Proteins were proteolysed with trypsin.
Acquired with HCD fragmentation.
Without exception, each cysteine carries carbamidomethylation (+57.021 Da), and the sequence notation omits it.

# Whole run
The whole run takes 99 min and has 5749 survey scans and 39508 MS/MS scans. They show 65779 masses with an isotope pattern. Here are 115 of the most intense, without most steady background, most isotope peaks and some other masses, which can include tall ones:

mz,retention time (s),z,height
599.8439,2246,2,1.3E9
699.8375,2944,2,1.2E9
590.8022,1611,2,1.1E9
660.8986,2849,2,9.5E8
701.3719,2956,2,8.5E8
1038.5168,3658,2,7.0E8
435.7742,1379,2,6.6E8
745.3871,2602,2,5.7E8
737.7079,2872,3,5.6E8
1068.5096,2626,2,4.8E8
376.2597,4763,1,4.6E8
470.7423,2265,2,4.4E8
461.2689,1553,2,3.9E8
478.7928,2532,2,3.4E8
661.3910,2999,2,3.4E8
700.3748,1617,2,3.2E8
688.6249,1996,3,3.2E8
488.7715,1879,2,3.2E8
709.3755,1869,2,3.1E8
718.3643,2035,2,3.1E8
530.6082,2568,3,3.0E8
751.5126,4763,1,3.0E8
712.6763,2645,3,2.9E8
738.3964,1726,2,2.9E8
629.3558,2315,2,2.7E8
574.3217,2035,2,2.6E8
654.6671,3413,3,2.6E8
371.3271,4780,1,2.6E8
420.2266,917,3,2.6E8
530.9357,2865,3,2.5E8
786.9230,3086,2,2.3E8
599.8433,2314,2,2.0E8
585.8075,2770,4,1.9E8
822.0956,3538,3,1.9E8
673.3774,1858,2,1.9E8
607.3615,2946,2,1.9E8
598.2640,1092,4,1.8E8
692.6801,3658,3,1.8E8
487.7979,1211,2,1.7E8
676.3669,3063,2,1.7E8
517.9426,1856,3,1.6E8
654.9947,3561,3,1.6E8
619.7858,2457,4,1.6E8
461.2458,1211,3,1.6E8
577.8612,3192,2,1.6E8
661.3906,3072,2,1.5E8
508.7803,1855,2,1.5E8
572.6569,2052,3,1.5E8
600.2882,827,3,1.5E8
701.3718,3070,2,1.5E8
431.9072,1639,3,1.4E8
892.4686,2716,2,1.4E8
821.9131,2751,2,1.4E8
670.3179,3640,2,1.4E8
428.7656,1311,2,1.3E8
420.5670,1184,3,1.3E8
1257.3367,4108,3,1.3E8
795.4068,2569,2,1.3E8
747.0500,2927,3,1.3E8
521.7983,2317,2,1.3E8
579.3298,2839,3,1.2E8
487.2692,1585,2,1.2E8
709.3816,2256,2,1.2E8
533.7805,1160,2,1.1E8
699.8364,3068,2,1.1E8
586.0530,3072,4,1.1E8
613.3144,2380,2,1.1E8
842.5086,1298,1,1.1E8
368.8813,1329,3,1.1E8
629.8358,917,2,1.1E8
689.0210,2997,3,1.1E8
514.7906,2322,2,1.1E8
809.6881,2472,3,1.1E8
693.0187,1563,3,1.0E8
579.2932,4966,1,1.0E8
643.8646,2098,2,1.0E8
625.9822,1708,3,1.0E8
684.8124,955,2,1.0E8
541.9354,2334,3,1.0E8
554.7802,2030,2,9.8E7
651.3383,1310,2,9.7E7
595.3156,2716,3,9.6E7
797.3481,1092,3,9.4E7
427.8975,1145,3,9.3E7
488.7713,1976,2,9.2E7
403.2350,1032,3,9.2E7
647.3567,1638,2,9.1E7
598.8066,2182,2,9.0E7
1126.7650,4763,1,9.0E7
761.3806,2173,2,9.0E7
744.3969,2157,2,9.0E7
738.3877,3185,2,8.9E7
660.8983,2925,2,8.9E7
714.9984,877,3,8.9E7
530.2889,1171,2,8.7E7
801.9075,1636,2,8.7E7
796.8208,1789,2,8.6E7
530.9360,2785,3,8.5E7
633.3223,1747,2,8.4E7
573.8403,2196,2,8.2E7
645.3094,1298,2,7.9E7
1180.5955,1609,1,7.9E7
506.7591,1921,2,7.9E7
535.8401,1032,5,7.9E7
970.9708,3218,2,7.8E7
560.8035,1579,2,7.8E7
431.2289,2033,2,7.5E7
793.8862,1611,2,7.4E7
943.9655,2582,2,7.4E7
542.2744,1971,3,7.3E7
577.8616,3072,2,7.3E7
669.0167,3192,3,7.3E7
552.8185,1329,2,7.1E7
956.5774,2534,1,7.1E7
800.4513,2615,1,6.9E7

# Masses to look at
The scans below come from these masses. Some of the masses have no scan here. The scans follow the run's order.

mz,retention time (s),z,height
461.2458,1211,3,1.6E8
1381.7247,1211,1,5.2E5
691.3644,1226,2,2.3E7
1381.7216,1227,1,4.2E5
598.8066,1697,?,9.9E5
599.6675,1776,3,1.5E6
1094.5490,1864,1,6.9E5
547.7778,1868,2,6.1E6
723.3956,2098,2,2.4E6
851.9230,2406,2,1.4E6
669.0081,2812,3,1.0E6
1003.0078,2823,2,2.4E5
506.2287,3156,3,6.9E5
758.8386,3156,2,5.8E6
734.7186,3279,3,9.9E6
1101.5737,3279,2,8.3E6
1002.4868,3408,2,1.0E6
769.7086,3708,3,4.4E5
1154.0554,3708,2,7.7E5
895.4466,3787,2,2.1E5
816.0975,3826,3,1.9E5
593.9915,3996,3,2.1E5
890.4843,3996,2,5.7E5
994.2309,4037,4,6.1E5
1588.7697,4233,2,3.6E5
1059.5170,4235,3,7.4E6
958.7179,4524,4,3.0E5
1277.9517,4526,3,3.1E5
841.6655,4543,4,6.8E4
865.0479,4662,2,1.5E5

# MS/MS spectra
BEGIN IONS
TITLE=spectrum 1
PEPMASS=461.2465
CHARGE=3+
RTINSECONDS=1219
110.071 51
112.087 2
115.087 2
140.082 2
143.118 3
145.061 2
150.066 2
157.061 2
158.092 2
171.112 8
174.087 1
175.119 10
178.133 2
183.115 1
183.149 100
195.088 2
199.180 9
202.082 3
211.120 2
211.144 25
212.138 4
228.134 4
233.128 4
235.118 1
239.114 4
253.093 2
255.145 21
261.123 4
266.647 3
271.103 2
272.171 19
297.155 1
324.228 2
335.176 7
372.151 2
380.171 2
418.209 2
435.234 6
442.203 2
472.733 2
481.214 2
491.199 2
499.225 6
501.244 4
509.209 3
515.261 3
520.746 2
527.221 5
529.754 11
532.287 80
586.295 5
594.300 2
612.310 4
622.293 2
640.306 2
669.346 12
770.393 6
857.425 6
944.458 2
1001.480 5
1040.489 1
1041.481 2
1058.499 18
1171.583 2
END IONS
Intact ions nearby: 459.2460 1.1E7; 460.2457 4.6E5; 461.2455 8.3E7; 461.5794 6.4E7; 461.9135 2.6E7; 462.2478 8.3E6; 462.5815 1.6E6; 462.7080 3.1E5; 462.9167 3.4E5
Possible identities: {"PILGGSSTHPYPR": "99%"}
Fragment annotation: 183.149 a2, 532.287 y4, 110.071 imm H, 211.144 b2, 255.145 y2-NH3, 272.171 y2, 1058.499 y10, 669.346 y5, 529.754 y10++, 175.119 y1, 171.112 internal LG, 335.176 y5++, 435.234 y3, 770.393 y6, 499.225 internal THPY, 857.425 y7, 586.295 y11++, 1001.480 y9, 233.128 internal PY-CO, 239.114 internal TH, 261.123 internal PY, 501.244 y9++, 228.134 internal LGG, 202.082 internal GGS, 266.647 y4++, 515.261 y4-NH3, 143.118 internal LG-CO, 944.458 y8, 112.087 imm R-NH3, 158.092 y1-NH3, 472.733 y8++, 520.746 y10-H2O++, 418.209 y3-NH3, 211.120 internal TH-CO, 145.061 internal GS, 1041.481 y10-NH3, 1171.583 y11, 324.228 b3, 1040.489 y10-H2O, 235.118 internal HP

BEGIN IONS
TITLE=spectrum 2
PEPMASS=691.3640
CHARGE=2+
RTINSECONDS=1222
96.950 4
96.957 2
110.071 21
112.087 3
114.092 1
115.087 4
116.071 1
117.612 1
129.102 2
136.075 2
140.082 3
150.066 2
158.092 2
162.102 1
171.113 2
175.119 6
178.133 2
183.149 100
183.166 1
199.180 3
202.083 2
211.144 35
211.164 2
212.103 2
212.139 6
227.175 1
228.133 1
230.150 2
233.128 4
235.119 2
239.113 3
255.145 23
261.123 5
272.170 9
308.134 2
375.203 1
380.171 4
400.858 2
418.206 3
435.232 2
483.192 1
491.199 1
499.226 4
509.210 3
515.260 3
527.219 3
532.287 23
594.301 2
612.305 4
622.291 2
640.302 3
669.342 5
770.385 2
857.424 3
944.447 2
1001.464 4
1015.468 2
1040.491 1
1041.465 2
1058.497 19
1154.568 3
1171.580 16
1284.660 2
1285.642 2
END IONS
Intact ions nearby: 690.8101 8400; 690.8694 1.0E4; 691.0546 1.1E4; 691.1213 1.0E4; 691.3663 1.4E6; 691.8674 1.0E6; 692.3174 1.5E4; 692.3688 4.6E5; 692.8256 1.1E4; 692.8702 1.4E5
Same neutral mass as scan 1, in a different charge state and at about the same time. Recurring here: that scan's y4, y5, y6, y7, y8, y9, y10 and y11.
Possible identities: {"PILGGSSTHPYPR": "99%"}
Fragment annotation: 183.149 a2, 211.144 b2, 532.287 y4, 255.145 y2-NH3, 110.071 imm H, 1058.497 y10, 1171.580 y11, 272.170 y2, 175.119 y1, 669.342 y5, 261.123 internal PY, 499.226 internal THPY, 1001.464 y9, 233.128 internal PY-CO, 199.180 internal IL-CO, 418.206 y3-NH3, 239.113 internal TH, 515.260 y4-NH3, 1154.568 y11-NH3, 857.424 y7, 112.087 imm R-NH3, 1284.660 y12, 235.119 internal HP, 435.232 y3, 171.113 internal LG, 944.447 y8, 158.092 y1-NH3, 770.385 y6, 1041.465 y10-NH3, 202.083 internal GGS, 136.075 imm Y, 227.175 internal IL, 1040.491 y10-H2O, 228.133 internal LGG

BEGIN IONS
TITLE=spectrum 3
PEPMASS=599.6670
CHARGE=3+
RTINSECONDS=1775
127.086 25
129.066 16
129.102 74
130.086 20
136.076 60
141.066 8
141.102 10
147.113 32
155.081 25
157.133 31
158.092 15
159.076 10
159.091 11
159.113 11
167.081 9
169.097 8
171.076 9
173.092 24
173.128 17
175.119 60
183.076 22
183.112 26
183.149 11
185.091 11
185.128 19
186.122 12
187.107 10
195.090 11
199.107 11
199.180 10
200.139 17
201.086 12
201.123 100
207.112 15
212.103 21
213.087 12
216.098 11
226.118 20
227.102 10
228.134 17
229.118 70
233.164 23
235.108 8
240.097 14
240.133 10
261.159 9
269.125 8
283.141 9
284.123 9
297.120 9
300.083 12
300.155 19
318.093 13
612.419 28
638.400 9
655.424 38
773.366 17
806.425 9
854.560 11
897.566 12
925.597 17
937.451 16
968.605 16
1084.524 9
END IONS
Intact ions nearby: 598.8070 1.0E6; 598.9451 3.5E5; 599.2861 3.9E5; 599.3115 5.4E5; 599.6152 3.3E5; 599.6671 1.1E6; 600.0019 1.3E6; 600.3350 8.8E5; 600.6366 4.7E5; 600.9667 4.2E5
Possible identities: {"VEALDDSVANKPVK[Carbamyl]IR": "35%"}
Fragment annotation: 201.123 a2, 229.118 b2, 175.119 y1, 655.424 y5, 300.155 b3, 968.605 y8, 158.092 y1-NH3, 318.093 internal DDS, 300.083 internal DDS-H2O, 897.566 y7, 638.400 y5-NH3

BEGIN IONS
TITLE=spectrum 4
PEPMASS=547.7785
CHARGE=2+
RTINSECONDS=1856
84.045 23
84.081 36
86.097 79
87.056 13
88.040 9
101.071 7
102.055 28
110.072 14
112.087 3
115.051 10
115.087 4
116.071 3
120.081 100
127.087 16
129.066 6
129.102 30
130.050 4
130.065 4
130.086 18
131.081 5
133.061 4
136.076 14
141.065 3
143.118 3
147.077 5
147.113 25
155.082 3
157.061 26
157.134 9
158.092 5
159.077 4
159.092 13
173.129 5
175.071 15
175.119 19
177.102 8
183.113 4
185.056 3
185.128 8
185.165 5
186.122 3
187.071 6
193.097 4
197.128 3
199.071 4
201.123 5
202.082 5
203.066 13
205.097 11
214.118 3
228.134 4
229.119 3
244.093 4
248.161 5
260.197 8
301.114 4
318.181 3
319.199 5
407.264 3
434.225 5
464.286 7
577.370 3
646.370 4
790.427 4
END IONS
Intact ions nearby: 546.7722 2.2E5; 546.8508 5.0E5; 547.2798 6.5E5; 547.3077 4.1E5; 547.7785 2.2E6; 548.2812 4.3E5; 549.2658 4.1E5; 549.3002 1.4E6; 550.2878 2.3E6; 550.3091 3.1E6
Possible identities: {"SDSNNLGFLK": "90%"}
Fragment annotation: 120.081 imm F, 86.097 imm L/I, 84.081 imm K-NH3, 129.102 y1-H2O, 147.113 y1, 130.086 y1-NH3, 175.071 a2, 203.066 b2, 87.056 imm N, 88.040 imm D, 260.197 y2, 464.286 y4, 577.370 y5, 407.264 y3, 318.181 internal LGF, 185.056 b2-H2O

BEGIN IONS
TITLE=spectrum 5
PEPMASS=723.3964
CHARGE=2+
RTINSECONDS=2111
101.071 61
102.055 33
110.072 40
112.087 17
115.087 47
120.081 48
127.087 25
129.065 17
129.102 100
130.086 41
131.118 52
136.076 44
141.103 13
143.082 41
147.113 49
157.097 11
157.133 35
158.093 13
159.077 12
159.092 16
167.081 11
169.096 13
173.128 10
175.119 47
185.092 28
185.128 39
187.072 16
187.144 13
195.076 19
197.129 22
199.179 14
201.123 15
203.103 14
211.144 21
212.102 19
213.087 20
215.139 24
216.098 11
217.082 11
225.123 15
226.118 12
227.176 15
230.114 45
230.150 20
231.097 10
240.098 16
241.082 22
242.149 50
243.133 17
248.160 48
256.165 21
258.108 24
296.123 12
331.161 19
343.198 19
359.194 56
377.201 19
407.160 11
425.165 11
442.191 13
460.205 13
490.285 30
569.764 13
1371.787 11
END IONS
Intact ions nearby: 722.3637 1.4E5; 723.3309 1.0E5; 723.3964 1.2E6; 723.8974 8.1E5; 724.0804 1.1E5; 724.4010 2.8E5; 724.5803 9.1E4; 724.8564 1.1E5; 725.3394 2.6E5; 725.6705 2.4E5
Possible identities: {"AALQETTQLIETK": "99%"}
Fragment annotation: 129.102 y1-H2O, 101.071 imm Q, 359.194 y3-H2O, 147.113 y1, 248.160 y2, 115.087 a2, 130.086 y1-NH3, 143.082 b2, 102.055 imm E, 490.285 y4, 256.165 b3, 230.150 y2-H2O, 377.201 y3, 331.161 internal TTQ, 343.198 internal TQL, 460.205 internal QETT

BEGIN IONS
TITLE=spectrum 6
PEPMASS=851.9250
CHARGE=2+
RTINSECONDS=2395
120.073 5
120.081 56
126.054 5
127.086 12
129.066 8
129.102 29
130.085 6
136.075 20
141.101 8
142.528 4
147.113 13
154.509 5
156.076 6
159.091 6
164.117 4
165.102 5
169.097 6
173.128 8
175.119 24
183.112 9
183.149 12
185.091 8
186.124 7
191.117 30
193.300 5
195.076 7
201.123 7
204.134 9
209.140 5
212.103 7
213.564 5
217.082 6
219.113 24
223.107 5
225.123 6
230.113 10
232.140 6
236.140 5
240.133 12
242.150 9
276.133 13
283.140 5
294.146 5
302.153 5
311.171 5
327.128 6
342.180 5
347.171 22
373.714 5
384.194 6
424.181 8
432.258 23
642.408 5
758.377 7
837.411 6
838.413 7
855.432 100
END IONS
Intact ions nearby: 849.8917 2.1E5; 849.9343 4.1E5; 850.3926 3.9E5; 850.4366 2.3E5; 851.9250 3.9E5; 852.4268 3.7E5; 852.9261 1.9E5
Possible identities: {"AFQLSVSDPPNDTVGR": "85%"}
Fragment annotation: 855.432 y8, 120.081 imm F, 191.117 a2, 219.113 b2, 175.119 y1, 432.258 y4, 347.171 b3, 276.133 internal FQ, 183.112 internal LS-H2O, 242.150 internal QL, 424.181 internal DPPN, 173.128 internal LS-CO, 838.413 y8-NH3, 758.377 y7, 212.103 internal PN, 201.123 internal LS, 327.128 internal PND, 232.140 y2, 217.082 internal DT

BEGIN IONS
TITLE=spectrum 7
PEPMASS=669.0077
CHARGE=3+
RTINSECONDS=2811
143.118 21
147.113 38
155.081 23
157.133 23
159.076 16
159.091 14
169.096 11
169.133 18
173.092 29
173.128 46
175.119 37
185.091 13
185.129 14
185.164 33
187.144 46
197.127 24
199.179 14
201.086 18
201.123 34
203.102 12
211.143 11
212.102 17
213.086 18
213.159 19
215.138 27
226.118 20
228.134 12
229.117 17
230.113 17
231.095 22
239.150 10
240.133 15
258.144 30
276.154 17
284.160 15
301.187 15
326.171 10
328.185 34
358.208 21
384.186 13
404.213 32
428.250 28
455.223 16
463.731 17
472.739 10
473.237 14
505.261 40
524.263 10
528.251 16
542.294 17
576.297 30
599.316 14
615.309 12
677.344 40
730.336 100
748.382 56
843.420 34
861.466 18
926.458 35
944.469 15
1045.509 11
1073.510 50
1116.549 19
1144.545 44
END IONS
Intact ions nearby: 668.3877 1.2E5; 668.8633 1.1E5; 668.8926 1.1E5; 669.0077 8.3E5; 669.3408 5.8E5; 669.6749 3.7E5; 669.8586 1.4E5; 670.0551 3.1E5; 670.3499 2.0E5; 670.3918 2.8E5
Possible identities: {"VRTEEDLTEAIATATGAEK": "99%"}
Fragment annotation: 730.336 b6, 748.382 y8, 1073.510 b9, 187.144 internal LT-CO, 1144.545 b10, 677.344 y7, 505.261 y5, 147.113 y1, 926.458 b8-H2O, 201.123 internal DL-CO, 843.420 b7, 404.213 y4, 258.144 y2-H2O, 576.297 y6, 173.092 internal AT, 215.138 internal LT, 197.127 internal LT-H2O, 155.081 internal AT-H2O, 157.133 internal AI-CO, 231.095 internal TE, 1116.549 a10, 861.466 y9, 201.086 internal EA, 213.086 internal TE-H2O, 276.154 y2, 463.731 b8-H2O++, 229.117 internal DL, 212.102 internal ATG-H2O, 230.113 internal ATG, 528.251 b9-H2O++, 159.076 internal TG, 944.469 b8, 185.129 internal AI, 615.309 b5, 203.102 internal TE-CO, 1045.509 a9, 472.739 b8++, 239.150 b2-NH3

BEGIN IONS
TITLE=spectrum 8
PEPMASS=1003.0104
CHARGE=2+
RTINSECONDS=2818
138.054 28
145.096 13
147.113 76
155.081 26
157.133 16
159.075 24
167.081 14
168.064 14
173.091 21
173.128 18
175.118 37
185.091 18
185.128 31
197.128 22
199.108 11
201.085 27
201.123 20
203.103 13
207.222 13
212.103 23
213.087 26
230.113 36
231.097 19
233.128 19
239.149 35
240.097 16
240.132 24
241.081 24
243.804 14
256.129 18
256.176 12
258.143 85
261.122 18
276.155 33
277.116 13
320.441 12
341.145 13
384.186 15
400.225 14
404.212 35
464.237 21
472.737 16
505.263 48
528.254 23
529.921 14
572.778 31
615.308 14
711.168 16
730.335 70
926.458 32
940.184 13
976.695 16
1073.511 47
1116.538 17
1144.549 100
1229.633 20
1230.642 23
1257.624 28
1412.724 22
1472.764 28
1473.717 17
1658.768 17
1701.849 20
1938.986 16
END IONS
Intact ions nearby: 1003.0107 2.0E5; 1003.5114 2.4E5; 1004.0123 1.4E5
Same neutral mass as scan 7, in a different charge state and at about the same time. Shared peaks include that scan's b5, b6, b9, b10, y1, y2, y4 and y5.
Possible identities: {"VRTEEDLTEAIATATGAEK": "99%"}
Fragment annotation: 1144.549 b10, 258.143 y2-H2O, 147.113 y1, 730.335 b6, 505.263 y5, 1073.511 b9, 230.113 internal ATG, 239.149 b2-NH3, 404.212 y4, 276.155 y2, 926.458 b8-H2O, 185.128 internal AI, 572.778 b10++, 1257.624 b11, 201.085 internal EA, 155.081 internal AT-H2O, 213.087 internal TE-H2O, 159.075 internal TG, 528.254 b9-H2O++, 1230.642 a11 isotope, 212.103 internal ATG-H2O, 173.091 internal AT, 1229.633 a11, 231.097 internal TE, 157.133 internal AI-CO, 615.308 b5, 203.103 internal TE-CO, 145.096 internal AT-CO, 256.176 b2

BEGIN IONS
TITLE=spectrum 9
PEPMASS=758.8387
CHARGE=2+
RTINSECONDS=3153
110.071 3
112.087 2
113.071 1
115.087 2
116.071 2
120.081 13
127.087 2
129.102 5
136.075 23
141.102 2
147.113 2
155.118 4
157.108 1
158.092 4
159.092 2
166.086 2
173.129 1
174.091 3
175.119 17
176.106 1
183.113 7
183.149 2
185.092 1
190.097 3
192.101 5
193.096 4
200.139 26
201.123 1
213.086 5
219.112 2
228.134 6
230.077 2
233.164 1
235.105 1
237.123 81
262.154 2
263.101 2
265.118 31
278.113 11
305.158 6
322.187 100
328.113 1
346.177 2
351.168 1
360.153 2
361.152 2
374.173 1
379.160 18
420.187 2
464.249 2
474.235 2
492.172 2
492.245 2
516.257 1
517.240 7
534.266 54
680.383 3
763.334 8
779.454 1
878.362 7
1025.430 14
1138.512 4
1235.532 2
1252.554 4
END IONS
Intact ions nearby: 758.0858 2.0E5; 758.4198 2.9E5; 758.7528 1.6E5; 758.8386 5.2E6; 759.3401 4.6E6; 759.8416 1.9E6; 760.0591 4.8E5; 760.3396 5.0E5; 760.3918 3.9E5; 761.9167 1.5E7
Possible identities: {"TYNIFDNDPDFR": "99%"}
Fragment annotation: 322.187 y2, 237.123 a2, 534.266 y4, 265.118 b2, 200.139 internal NI-CO, 136.075 imm Y, 379.160 b3, 175.119 y1, 1025.430 y8, 120.081 imm F, 278.113 internal YN, 763.334 y6, 517.240 y4-NH3, 878.362 y7, 228.134 internal NI, 305.158 y2-NH3, 213.086 internal DP, 1252.554 y10, 158.092 y1-NH3, 1138.512 y9, 492.172 internal FDND, 112.087 imm R-NH3, 420.187 y3-NH3, 263.101 internal FD, 230.077 internal DN, 360.153 internal PDF, 361.152 b3-H2O, 1235.532 y10-NH3, 474.235 b4-H2O, 464.249 a4, 492.245 b4, 351.168 a3, 235.105 internal FD-CO, 157.108 y1-H2O, 328.113 internal DPD, 516.257 y4-H2O, 185.092 internal DP-CO

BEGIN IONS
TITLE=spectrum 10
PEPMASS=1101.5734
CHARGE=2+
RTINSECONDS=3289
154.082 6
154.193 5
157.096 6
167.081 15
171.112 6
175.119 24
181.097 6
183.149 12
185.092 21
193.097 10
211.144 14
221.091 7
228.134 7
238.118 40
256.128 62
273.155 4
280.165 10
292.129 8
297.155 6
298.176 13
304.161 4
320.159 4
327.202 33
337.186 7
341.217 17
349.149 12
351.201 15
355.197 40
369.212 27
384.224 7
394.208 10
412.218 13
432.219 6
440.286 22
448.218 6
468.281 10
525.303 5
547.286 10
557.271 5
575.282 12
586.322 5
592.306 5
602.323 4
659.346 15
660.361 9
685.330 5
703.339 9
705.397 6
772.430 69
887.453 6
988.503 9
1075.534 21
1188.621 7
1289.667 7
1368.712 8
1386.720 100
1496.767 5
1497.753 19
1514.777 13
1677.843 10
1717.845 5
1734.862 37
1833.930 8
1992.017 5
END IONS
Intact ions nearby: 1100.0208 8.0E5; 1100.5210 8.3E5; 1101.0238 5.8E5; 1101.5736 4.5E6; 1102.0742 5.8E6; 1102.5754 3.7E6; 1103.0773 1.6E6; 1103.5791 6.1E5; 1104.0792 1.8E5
Possible identities: {"IPSAVGYQPTLSTDLGGLQER": "99%"}
Fragment annotation: 1386.720 y13, 772.430 y7, 256.128 internal PSA, 238.118 internal PSA-H2O, 355.197 internal PSAV, 1734.862 y16, 369.212 b4, 175.119 y1, 440.286 a5, 1075.534 y10, 185.092 internal PS, 1497.753 y14-NH3, 341.217 a4, 167.081 internal PS-H2O, 351.201 b4-H2O, 659.346 y6, 211.144 b2, 1514.777 y14, 298.176 b3, 412.218 internal PSAVG, 183.149 a2, 575.282 internal PSAVGY, 349.149 internal GYQ, 193.097 internal GY-CO, 1677.843 y15, 468.281 b5, 280.165 b3-H2O, 988.503 y9, 1833.930 y17, 1368.712 y13-H2O, 292.129 internal YQ, 1188.621 y11, 1289.667 y12, 228.134 internal AVG, 221.091 internal GY, 887.453 y8, 448.218 internal VGYQ, 432.219 y3, 157.096 internal VG, 171.112 internal AV, 525.303 b6, 1496.767 y14-H2O, 1717.845 y16-NH3, 320.159 internal VGY, 304.161 y2, 602.323 y5

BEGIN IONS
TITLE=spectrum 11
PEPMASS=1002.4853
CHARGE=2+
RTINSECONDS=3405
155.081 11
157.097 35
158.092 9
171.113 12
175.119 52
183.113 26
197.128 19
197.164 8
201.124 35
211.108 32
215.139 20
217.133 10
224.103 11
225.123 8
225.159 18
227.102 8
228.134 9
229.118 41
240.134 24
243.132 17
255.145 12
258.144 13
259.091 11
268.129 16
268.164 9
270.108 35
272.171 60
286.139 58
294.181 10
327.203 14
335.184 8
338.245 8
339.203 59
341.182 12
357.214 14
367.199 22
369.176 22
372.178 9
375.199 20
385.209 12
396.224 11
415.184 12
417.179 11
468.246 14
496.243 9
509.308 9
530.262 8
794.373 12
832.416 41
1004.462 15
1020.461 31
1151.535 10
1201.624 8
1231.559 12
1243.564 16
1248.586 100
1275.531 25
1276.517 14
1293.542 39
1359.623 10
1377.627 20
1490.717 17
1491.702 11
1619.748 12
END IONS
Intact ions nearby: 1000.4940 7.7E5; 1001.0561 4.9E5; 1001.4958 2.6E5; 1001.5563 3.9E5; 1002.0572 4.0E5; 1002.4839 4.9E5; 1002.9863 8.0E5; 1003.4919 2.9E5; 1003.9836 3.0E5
Possible identities: {"EVGVEIEPFGDLNTEAER": "99%"}
Fragment annotation: 1248.586 y11, 286.139 b3, 175.119 y1, 832.416 y7, 229.118 b2, 201.124 a2, 157.097 internal VG, 211.108 b2-H2O, 367.199 b4-H2O, 375.199 y3, 215.139 internal EI-CO, 1377.627 y12, 1490.717 y13, 243.132 internal EI, 268.129 b3-H2O, 1004.462 y9, 357.214 a4, 258.144 a3, 1619.748 y14, 1231.559 y11-NH3, 385.209 b4, 417.179 internal PFGD, 1151.535 y10, 1359.623 y12-H2O, 228.134 internal LN, 372.178 internal EIE, 158.092 y1-NH3, 496.243 b5-H2O, 530.262 internal PFGDL, 225.123 internal EI-H2O, 227.102 internal EP

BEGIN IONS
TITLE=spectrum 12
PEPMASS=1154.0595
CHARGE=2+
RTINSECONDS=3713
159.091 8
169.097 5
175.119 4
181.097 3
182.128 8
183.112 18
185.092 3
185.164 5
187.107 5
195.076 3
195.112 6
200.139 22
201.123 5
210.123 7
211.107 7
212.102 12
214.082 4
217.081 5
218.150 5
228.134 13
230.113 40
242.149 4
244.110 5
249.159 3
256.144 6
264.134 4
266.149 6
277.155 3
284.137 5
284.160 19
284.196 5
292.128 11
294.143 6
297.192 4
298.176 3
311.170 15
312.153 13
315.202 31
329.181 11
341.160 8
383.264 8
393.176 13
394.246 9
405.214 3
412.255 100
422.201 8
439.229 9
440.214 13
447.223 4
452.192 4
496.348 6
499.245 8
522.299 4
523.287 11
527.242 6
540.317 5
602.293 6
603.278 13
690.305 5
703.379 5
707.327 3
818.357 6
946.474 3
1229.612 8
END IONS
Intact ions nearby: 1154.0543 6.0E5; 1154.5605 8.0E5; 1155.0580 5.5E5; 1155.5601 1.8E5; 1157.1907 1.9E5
Possible identities: {"QVTQYISEEPWGWYQPPAK": "98%"}
Fragment annotation: 412.255 y4, 230.113 internal TQ, 315.202 y3, 200.139 a2, 311.170 b3-H2O, 603.278 b5-NH3, 228.134 b2, 312.153 b3-NH3, 393.176 internal TQY, 440.214 b4-NH3, 212.102 internal TQ-H2O, 329.181 b3, 523.287 y5-NH3, 292.128 internal QY, 439.229 b4-H2O, 394.246 y4-H2O, 159.091 imm W, 341.160 internal PWG, 1229.612 y10, 210.123 b2-H2O, 211.107 b2-NH3, 818.357 internal PWGWYQ, 266.149 internal PPA, 527.242 internal PWGW, 602.293 b5-H2O, 256.144 internal PW-CO, 195.112 internal PP, 218.150 y2, 201.123 y2-NH3, 703.379 y6, 540.317 y5, 284.137 internal PW, 169.097 internal PA, 690.305 internal PWGWY, 217.081 internal SE, 264.134 internal QY-CO, 297.192 y3-H2O, 946.474 y8, 277.155 internal YI, 405.214 internal QYI, 298.176 y3-NH3, 249.159 internal YI-CO

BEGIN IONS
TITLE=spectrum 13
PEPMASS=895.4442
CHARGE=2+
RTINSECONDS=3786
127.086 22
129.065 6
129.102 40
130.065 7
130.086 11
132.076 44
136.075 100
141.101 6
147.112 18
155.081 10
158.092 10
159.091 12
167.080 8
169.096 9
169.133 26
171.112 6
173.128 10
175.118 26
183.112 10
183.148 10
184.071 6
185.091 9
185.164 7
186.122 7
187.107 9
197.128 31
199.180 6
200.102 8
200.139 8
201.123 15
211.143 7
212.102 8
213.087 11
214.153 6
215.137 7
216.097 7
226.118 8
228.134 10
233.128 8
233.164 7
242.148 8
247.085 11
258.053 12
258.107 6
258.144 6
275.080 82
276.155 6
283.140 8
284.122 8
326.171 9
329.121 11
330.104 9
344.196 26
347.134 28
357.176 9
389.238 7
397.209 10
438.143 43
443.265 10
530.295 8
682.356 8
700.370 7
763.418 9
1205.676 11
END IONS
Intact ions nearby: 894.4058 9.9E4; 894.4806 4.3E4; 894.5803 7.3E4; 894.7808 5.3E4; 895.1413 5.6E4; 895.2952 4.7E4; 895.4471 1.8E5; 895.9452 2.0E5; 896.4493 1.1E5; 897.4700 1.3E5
Possible identities: {"NCYFPVFVSSTVLEK": "99%"}
Fragment annotation: 136.075 imm Y, 275.080 b2, 438.143 b3, 129.102 y1-H2O, 344.196 internal FPV, 147.112 y1, 258.053 b2-NH3, 130.086 y1-NH3, 1205.676 y11, 247.085 a2, 443.265 internal PVFV, 763.418 y7, 530.295 internal PVFVS, 389.238 y3, 258.144 y2-H2O, 276.155 y2

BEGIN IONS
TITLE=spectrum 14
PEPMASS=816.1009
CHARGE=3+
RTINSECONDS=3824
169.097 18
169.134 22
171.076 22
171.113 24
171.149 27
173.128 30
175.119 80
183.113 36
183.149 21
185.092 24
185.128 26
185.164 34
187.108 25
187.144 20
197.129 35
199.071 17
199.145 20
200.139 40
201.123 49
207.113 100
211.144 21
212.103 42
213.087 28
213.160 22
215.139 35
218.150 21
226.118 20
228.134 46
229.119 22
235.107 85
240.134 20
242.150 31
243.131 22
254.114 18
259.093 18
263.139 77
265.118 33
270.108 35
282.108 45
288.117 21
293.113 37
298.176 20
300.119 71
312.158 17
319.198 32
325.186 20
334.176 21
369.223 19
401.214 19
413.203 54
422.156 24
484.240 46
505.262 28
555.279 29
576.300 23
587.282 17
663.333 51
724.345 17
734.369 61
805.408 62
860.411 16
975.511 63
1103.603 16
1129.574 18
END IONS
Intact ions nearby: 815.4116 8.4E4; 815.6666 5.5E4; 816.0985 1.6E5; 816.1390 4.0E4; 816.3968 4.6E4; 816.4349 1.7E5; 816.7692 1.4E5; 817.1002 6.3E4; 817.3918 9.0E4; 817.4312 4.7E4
Possible identities: {"QVVQLQEELDIDVLVHGEPER selected as M+1": "35%"}
Fragment annotation: 175.119 y1, 228.134 b2, 200.139 a2, 401.214 y3, 724.345 y6, 587.282 y5

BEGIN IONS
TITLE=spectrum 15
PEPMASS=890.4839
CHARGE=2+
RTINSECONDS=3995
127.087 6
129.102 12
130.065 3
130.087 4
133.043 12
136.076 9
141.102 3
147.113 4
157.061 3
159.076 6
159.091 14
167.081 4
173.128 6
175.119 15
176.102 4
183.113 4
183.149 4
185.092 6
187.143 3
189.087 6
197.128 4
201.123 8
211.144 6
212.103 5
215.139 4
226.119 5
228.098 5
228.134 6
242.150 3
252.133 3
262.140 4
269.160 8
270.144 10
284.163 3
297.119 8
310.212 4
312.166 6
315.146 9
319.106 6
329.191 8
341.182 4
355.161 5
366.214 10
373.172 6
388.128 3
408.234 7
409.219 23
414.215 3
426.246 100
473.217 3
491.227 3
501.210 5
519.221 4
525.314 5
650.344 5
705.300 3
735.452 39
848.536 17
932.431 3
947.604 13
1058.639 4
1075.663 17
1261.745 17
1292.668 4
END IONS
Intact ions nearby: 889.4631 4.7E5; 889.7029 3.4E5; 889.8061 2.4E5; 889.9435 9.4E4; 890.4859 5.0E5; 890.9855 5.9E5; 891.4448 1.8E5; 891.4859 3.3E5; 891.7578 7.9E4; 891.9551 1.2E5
Possible identities: {"TGCSLWQVLPLVPPGR": "99%"}
Fragment annotation: 426.246 y4, 735.452 y7, 409.219 y4-NH3, 848.536 y8, 1261.745 y11, 1075.663 y10, 175.119 y1, 159.091 imm W, 947.604 y9, 133.043 imm C(cam), 315.146 internal WQ, 329.191 y3, 201.123 internal SL, 408.234 y4-H2O, 159.076 b2, 319.106 b3, 173.128 internal SL-CO, 211.144 internal LP, 312.166 y3-NH3, 228.134 internal QV, 501.210 b5-H2O, 525.314 y5, 197.128 internal VP, 310.212 internal VLP, 183.149 internal LP-CO, 519.221 b5, 1058.639 y10-NH3, 183.113 internal SL-H2O, 414.215 internal WQV, 252.133 internal PPG, 932.431 b8, 705.300 b6, 388.128 b4-H2O, 491.227 a5

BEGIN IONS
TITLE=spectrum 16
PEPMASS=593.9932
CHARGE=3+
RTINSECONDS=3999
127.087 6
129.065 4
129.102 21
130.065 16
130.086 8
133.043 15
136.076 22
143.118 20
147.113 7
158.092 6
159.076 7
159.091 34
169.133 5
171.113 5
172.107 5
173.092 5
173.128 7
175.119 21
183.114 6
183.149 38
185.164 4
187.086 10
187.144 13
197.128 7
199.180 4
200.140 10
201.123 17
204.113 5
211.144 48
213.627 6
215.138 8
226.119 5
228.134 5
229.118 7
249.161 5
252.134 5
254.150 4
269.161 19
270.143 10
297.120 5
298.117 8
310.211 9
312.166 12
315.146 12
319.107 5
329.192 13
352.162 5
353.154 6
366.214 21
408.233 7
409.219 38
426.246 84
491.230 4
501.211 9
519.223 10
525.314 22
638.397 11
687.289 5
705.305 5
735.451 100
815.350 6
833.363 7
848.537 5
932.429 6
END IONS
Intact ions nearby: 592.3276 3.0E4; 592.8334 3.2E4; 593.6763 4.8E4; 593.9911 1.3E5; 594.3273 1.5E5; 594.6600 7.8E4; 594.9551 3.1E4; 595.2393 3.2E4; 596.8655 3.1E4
Same neutral mass as scan 15, in a different charge state and at about the same time. Shared peaks include that scan's b6, b8, y1, y3, y4, y5, y7 and y8.
Possible identities: {"TGCSLWQVLPLVPPGR": "99%"}
Fragment annotation: 735.451 y7, 426.246 y4, 211.144 internal LP, 409.219 y4-NH3, 183.149 internal LP-CO, 159.091 imm W, 525.314 y5, 175.119 y1, 201.123 internal SL, 133.043 imm C(cam), 329.192 y3, 315.146 internal WQ, 312.166 y3-NH3, 638.397 y6, 519.223 b5, 200.140 internal QV-CO, 501.211 b5-H2O, 310.211 internal VLP, 408.233 y4-H2O, 197.128 internal VP, 833.363 b7, 173.128 internal SL-CO, 159.076 b2, 213.627 y4++, 815.350 b7-H2O, 932.429 b8, 183.114 internal SL-H2O, 158.092 y1-NH3, 169.133 internal VP-CO, 705.305 b6, 687.289 b6-H2O, 319.107 b3, 252.134 internal PPG, 228.134 internal QV, 848.537 y8, 491.230 a5

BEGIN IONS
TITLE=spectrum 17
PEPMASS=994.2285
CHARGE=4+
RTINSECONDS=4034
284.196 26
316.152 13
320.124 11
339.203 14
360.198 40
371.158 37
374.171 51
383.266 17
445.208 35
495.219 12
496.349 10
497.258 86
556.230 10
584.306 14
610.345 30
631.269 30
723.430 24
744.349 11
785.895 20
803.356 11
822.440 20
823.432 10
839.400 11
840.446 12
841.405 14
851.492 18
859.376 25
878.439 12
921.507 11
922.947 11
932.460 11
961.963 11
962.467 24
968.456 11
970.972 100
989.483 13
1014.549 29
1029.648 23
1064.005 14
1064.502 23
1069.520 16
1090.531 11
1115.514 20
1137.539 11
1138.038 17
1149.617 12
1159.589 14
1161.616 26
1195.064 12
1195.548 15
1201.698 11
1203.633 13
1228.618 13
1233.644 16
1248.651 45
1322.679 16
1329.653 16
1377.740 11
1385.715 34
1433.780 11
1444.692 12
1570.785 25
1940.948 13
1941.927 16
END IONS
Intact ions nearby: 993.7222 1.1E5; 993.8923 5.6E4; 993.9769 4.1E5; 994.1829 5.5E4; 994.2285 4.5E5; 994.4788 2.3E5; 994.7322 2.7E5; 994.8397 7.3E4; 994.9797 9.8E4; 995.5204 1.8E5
Possible identities: {"GVSIDGTPLPFEAGEIDFGEPGTN[Deamidated]GQHSFYQLIHQGR selected as M+2": "90%"}
Fragment annotation: 970.972 y17++, 497.258 y4, 374.171 internal PFE, 1248.651 y10, 360.198 y3, 371.158 internal DGTP, 445.208 internal PFEA, 1385.715 y11, 610.345 y5, 631.269 internal PFEAGE, 1014.549 y8, 1161.616 y9, 1570.785 y13, 962.467 y17-NH3++, 723.430 y6, 1064.502 y19++ isotope, 785.895 y13++, 822.440 b9-H2O, 851.492 y7, 1138.038 y20++ isotope, 584.306 internal PLPFE, 339.203 b4-H2O, 1064.005 y19++, 1940.948 y17, 989.483 precursor-NH3++++, 316.152 internal SID, 1444.692 y26++, 840.446 b9, 1195.064 y21++, 320.124 internal DFG, 1137.539 y20++, 961.963 y17-H2O++

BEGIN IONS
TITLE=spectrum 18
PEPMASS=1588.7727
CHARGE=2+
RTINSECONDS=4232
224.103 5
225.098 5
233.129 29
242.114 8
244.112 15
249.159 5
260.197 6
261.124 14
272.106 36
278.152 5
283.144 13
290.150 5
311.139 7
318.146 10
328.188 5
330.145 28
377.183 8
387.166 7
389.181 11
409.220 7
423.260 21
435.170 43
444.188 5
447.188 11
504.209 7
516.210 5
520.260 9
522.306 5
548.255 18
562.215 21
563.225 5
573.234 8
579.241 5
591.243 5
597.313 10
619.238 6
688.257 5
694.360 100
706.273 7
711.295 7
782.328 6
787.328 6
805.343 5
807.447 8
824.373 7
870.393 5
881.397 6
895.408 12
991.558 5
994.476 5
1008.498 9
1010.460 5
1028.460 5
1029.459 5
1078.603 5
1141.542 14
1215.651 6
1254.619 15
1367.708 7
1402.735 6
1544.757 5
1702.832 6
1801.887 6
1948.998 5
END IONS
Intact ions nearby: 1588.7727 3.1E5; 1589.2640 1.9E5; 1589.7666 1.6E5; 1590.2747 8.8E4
Possible identities: {"YFSGPYGDDVIFIANDWHTALLPCYLK selected as M+1": "25%", "YFSGPYGEDVIFVAN[Deamidated]DWHTALIPCYLK": "20%", "YFSGPYGEDVIFVANDWHTALIPCYLK selected as M+1": "15%"}
Fragment annotation for the first candidate: 423.260 y3, 283.144 a2, 311.139 b2, 1215.651 y10, 260.197 y2, 1078.603 y9

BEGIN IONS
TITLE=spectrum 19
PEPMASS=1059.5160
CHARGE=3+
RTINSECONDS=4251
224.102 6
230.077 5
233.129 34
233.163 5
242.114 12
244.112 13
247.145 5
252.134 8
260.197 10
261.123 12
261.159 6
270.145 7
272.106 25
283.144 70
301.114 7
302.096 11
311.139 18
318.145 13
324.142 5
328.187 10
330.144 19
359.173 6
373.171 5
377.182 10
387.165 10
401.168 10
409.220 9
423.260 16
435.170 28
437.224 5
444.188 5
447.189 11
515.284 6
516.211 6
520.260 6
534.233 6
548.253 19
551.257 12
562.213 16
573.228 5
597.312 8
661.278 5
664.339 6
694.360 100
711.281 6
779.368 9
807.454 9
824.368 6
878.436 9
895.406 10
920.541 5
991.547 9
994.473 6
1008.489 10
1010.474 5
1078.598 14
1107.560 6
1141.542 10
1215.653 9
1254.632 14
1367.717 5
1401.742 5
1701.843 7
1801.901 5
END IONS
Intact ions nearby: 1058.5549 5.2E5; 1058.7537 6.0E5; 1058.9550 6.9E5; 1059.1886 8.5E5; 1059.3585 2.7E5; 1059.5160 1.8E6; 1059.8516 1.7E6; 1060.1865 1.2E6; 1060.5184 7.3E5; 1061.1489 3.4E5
Possible identities: {"YFSGPYGEDVIFVANDWHTALIPCYLK selected as M+1": "90%"}
Fragment annotation: 283.144 a2, 311.139 b2, 423.260 y3, 562.213 internal PYGED, 1078.598 y9, 318.145 internal GPY, 242.114 internal SGP, 447.189 internal PYGE, 302.096 internal GED, 260.197 y2, 401.168 internal GEDV, 328.187 internal DVI, 1215.653 y10, 301.114 internal AND, 1701.843 y14, 224.102 internal SGP-H2O, 534.233 b5-H2O, 1401.742 y11

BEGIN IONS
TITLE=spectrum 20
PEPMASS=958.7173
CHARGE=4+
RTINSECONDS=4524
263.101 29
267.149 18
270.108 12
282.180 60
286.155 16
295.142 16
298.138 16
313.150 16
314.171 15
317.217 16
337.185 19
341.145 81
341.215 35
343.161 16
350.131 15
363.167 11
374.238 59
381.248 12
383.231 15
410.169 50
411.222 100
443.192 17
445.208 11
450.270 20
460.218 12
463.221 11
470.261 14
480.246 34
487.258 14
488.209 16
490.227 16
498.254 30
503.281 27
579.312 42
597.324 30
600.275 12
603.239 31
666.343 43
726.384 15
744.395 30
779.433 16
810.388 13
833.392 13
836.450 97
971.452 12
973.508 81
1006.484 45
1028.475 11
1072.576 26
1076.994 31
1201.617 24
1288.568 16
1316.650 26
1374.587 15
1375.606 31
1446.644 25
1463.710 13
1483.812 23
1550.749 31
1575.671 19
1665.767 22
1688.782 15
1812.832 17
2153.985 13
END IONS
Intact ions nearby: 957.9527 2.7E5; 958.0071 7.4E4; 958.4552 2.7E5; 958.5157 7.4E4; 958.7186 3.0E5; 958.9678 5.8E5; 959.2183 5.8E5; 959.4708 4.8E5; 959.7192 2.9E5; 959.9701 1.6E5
Possible identities: {"VVPALESVFFDLNFTPNEFDSFDEVHGLYEGGIK": "99%"}
Fragment annotation: 411.222 internal PALE, 836.450 y8, 341.145 internal PNE, 973.508 y9, 282.180 internal PAL, 374.238 y4, 410.169 internal FFD, 666.343 y6, 1076.994 y19++, 1550.749 y14, 603.239 internal PNEFD, 597.324 internal PALESV, 498.254 internal PALES, 503.281 y5, 1316.650 y12, 1072.576 y10, 1201.617 y11, 1665.767 y15, 1812.832 y16, 343.161 internal DLN, 317.217 y3, 313.150 internal TPN, 779.433 y7, 488.209 internal PNEF, 490.227 internal FDLN, 295.142 internal TPN-H2O, 350.131 internal FDS, 314.171 internal ALE, 487.258 y9++, 1463.710 y13, 833.392 y15++, 381.248 internal VPAL, 460.218 internal NFTP, 971.452 y17++, 363.167 internal NFT, 463.221 internal ESVF, 1028.475 y18++

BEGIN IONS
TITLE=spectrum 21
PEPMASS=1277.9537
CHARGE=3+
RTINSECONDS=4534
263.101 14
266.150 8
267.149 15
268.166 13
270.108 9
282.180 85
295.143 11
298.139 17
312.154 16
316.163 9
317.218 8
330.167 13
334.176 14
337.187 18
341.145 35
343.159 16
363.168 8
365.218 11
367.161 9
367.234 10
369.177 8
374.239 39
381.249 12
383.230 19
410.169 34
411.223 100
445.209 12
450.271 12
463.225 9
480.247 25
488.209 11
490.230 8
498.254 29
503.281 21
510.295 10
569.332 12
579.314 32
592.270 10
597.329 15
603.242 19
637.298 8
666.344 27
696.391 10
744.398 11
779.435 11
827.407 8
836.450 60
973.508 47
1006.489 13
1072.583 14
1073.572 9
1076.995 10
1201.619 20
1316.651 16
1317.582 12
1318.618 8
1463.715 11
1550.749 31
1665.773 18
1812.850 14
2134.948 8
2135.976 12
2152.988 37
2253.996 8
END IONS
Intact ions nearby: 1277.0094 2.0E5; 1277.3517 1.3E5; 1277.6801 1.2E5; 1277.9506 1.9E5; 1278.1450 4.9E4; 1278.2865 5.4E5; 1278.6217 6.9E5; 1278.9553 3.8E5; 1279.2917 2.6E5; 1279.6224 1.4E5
Same neutral mass as scan 20, in a different charge state and at about the same time. The peaks in common include scan 20's y10, y11, y12, y13, y14, y15, y16 and y19++.
Possible identities: {"VVPALESVFFDLNFTPNEFDSFDEVHGLYEGGIK": "99%"}
Fragment annotation: 411.223 internal PALE, 282.180 internal PAL, 836.450 y8, 973.508 y9, 374.239 y4, 2152.988 y19, 341.145 internal PNE, 410.169 internal FFD, 1550.749 y14, 498.254 internal PALES, 666.344 y6, 503.281 y5, 1201.619 y11, 603.242 internal PNEFD, 1665.773 y15, 343.159 internal DLN, 1316.651 y12, 312.154 internal LES-H2O, 1812.850 y16, 1072.583 y10, 334.176 internal SVF, 268.166 internal VPA, 330.167 internal LES, 381.249 internal VPAL, 779.435 y7, 1463.715 y13, 1076.995 y19++, 696.391 b7, 367.234 b4, 316.163 internal SVF-H2O, 317.218 y3, 490.230 internal FDLN, 363.168 internal NFT

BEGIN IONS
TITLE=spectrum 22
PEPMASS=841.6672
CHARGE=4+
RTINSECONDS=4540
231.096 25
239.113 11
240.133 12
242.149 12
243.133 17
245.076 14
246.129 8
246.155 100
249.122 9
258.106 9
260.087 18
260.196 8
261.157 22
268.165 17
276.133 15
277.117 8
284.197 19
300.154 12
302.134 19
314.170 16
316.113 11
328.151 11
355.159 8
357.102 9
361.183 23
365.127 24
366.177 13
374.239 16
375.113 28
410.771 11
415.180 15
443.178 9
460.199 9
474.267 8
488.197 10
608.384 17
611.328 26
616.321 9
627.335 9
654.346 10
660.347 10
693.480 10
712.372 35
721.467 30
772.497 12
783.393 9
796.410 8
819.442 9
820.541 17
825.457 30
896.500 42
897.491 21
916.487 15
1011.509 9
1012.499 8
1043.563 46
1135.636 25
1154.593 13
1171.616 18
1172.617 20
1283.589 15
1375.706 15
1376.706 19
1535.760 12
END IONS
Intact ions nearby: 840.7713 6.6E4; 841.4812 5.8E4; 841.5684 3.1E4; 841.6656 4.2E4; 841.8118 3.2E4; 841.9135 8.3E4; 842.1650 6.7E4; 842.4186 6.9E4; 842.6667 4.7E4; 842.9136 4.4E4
Possible identities: {"SGDDLFVEHTLSLTEALCGFQFALTHLDAR": "90%"}
Fragment annotation: 246.155 y2, 1043.563 y9, 896.500 y8, 712.372 y6, 825.457 y7, 375.113 b4, 611.328 y5, 231.096 internal TE, 365.127 internal CGF, 361.183 y3, 1172.617 y10 isotope, 1376.706 y12 isotope, 302.134 internal TEA, 1171.616 y10, 260.087 b3, 314.170 internal EAL, 1375.706 y12, 276.133 internal FQ, 1283.589 b12-H2O, 366.177 internal VEH, 1154.593 y10-NH3, 300.154 internal LDA, 239.113 internal HT, 488.197 b5, 357.102 b4-H2O, 474.267 y4

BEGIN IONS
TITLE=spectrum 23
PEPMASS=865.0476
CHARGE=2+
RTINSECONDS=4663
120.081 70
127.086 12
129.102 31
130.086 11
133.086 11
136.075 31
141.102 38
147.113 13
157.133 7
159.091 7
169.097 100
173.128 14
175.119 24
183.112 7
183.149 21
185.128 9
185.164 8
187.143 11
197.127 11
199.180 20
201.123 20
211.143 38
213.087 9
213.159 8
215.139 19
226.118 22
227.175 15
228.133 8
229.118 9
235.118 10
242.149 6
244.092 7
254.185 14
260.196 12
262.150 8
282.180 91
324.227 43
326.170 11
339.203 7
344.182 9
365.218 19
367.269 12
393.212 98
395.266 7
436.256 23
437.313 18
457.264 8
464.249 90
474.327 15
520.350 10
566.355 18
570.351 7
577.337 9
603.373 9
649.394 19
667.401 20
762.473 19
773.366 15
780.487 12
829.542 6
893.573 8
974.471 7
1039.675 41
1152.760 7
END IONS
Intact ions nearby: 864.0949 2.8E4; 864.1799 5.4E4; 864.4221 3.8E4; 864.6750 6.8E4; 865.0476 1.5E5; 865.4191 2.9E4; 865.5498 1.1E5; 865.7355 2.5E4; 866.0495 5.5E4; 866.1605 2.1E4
Possible identities: {"[Gln->pyro-Glu]-QALPALIPLLLETLLK": "99%"}
Fragment annotation: 393.212 b4, 282.180 internal ALP, 464.249 b5, 324.227 internal LIP, 1039.675 y9, 129.102 y1-H2O, 436.256 a5, 667.401 internal PLLLET, 365.218 a4, 566.355 internal PLLLE, 437.313 internal LIPL, 474.327 y4, 147.113 y1, 260.196 y2, 130.086 y1-NH3, 326.170 internal LET-H2O, 577.337 b6, 603.373 y5, 344.182 internal LET, 457.264 internal LLET, 395.266 internal LPAL, 1152.760 y10, 829.542 y7

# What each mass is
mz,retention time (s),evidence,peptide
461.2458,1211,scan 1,PILGGSSTHPYPR
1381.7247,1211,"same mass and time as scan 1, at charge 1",PILGGSSTHPYPR
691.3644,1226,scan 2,PILGGSSTHPYPR
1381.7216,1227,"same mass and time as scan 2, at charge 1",PILGGSSTHPYPR
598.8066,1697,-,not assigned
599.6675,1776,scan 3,VEALDDSVANKPVK[Carbamyl]IR (only a guess)
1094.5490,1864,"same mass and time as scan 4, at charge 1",SDSNNLGFLK
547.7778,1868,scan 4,SDSNNLGFLK
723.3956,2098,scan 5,AALQETTQLIETK
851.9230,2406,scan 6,AFQLSVSDPPNDTVGR
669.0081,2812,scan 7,VRTEEDLTEAIATATGAEK
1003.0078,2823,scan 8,VRTEEDLTEAIATATGAEK
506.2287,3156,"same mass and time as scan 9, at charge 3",TYNIFDNDPDFR
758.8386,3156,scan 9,TYNIFDNDPDFR
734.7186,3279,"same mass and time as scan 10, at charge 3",IPSAVGYQPTLSTDLGGLQER
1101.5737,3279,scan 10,IPSAVGYQPTLSTDLGGLQER
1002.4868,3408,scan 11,EVGVEIEPFGDLNTEAER
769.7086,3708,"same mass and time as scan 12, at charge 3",QVTQYISEEPWGWYQPPAK
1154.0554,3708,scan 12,QVTQYISEEPWGWYQPPAK
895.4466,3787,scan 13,NCYFPVFVSSTVLEK
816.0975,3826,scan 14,QVVQLQEELDIDVLVHGEPER selected as M+1 (only a guess)
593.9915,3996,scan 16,TGCSLWQVLPLVPPGR
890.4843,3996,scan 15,TGCSLWQVLPLVPPGR
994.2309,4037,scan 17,GVSIDGTPLPFEAGEIDFGEPGTN[Deamidated]GQHSFYQLIHQGR selected as M+2
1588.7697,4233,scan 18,YFSGPYGDDVIFIANDWHTALLPCYLK selected as M+1 (only a guess)
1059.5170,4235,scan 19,YFSGPYGEDVIFVANDWHTALIPCYLK selected as M+1
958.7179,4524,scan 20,VVPALESVFFDLNFTPNEFDSFDEVHGLYEGGIK
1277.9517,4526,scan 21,VVPALESVFFDLNFTPNEFDSFDEVHGLYEGGIK
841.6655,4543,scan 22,SGDDLFVEHTLSLTEALCGFQFALTHLDAR
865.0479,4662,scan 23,[Gln->pyro-Glu]-QALPALIPLLLETLLK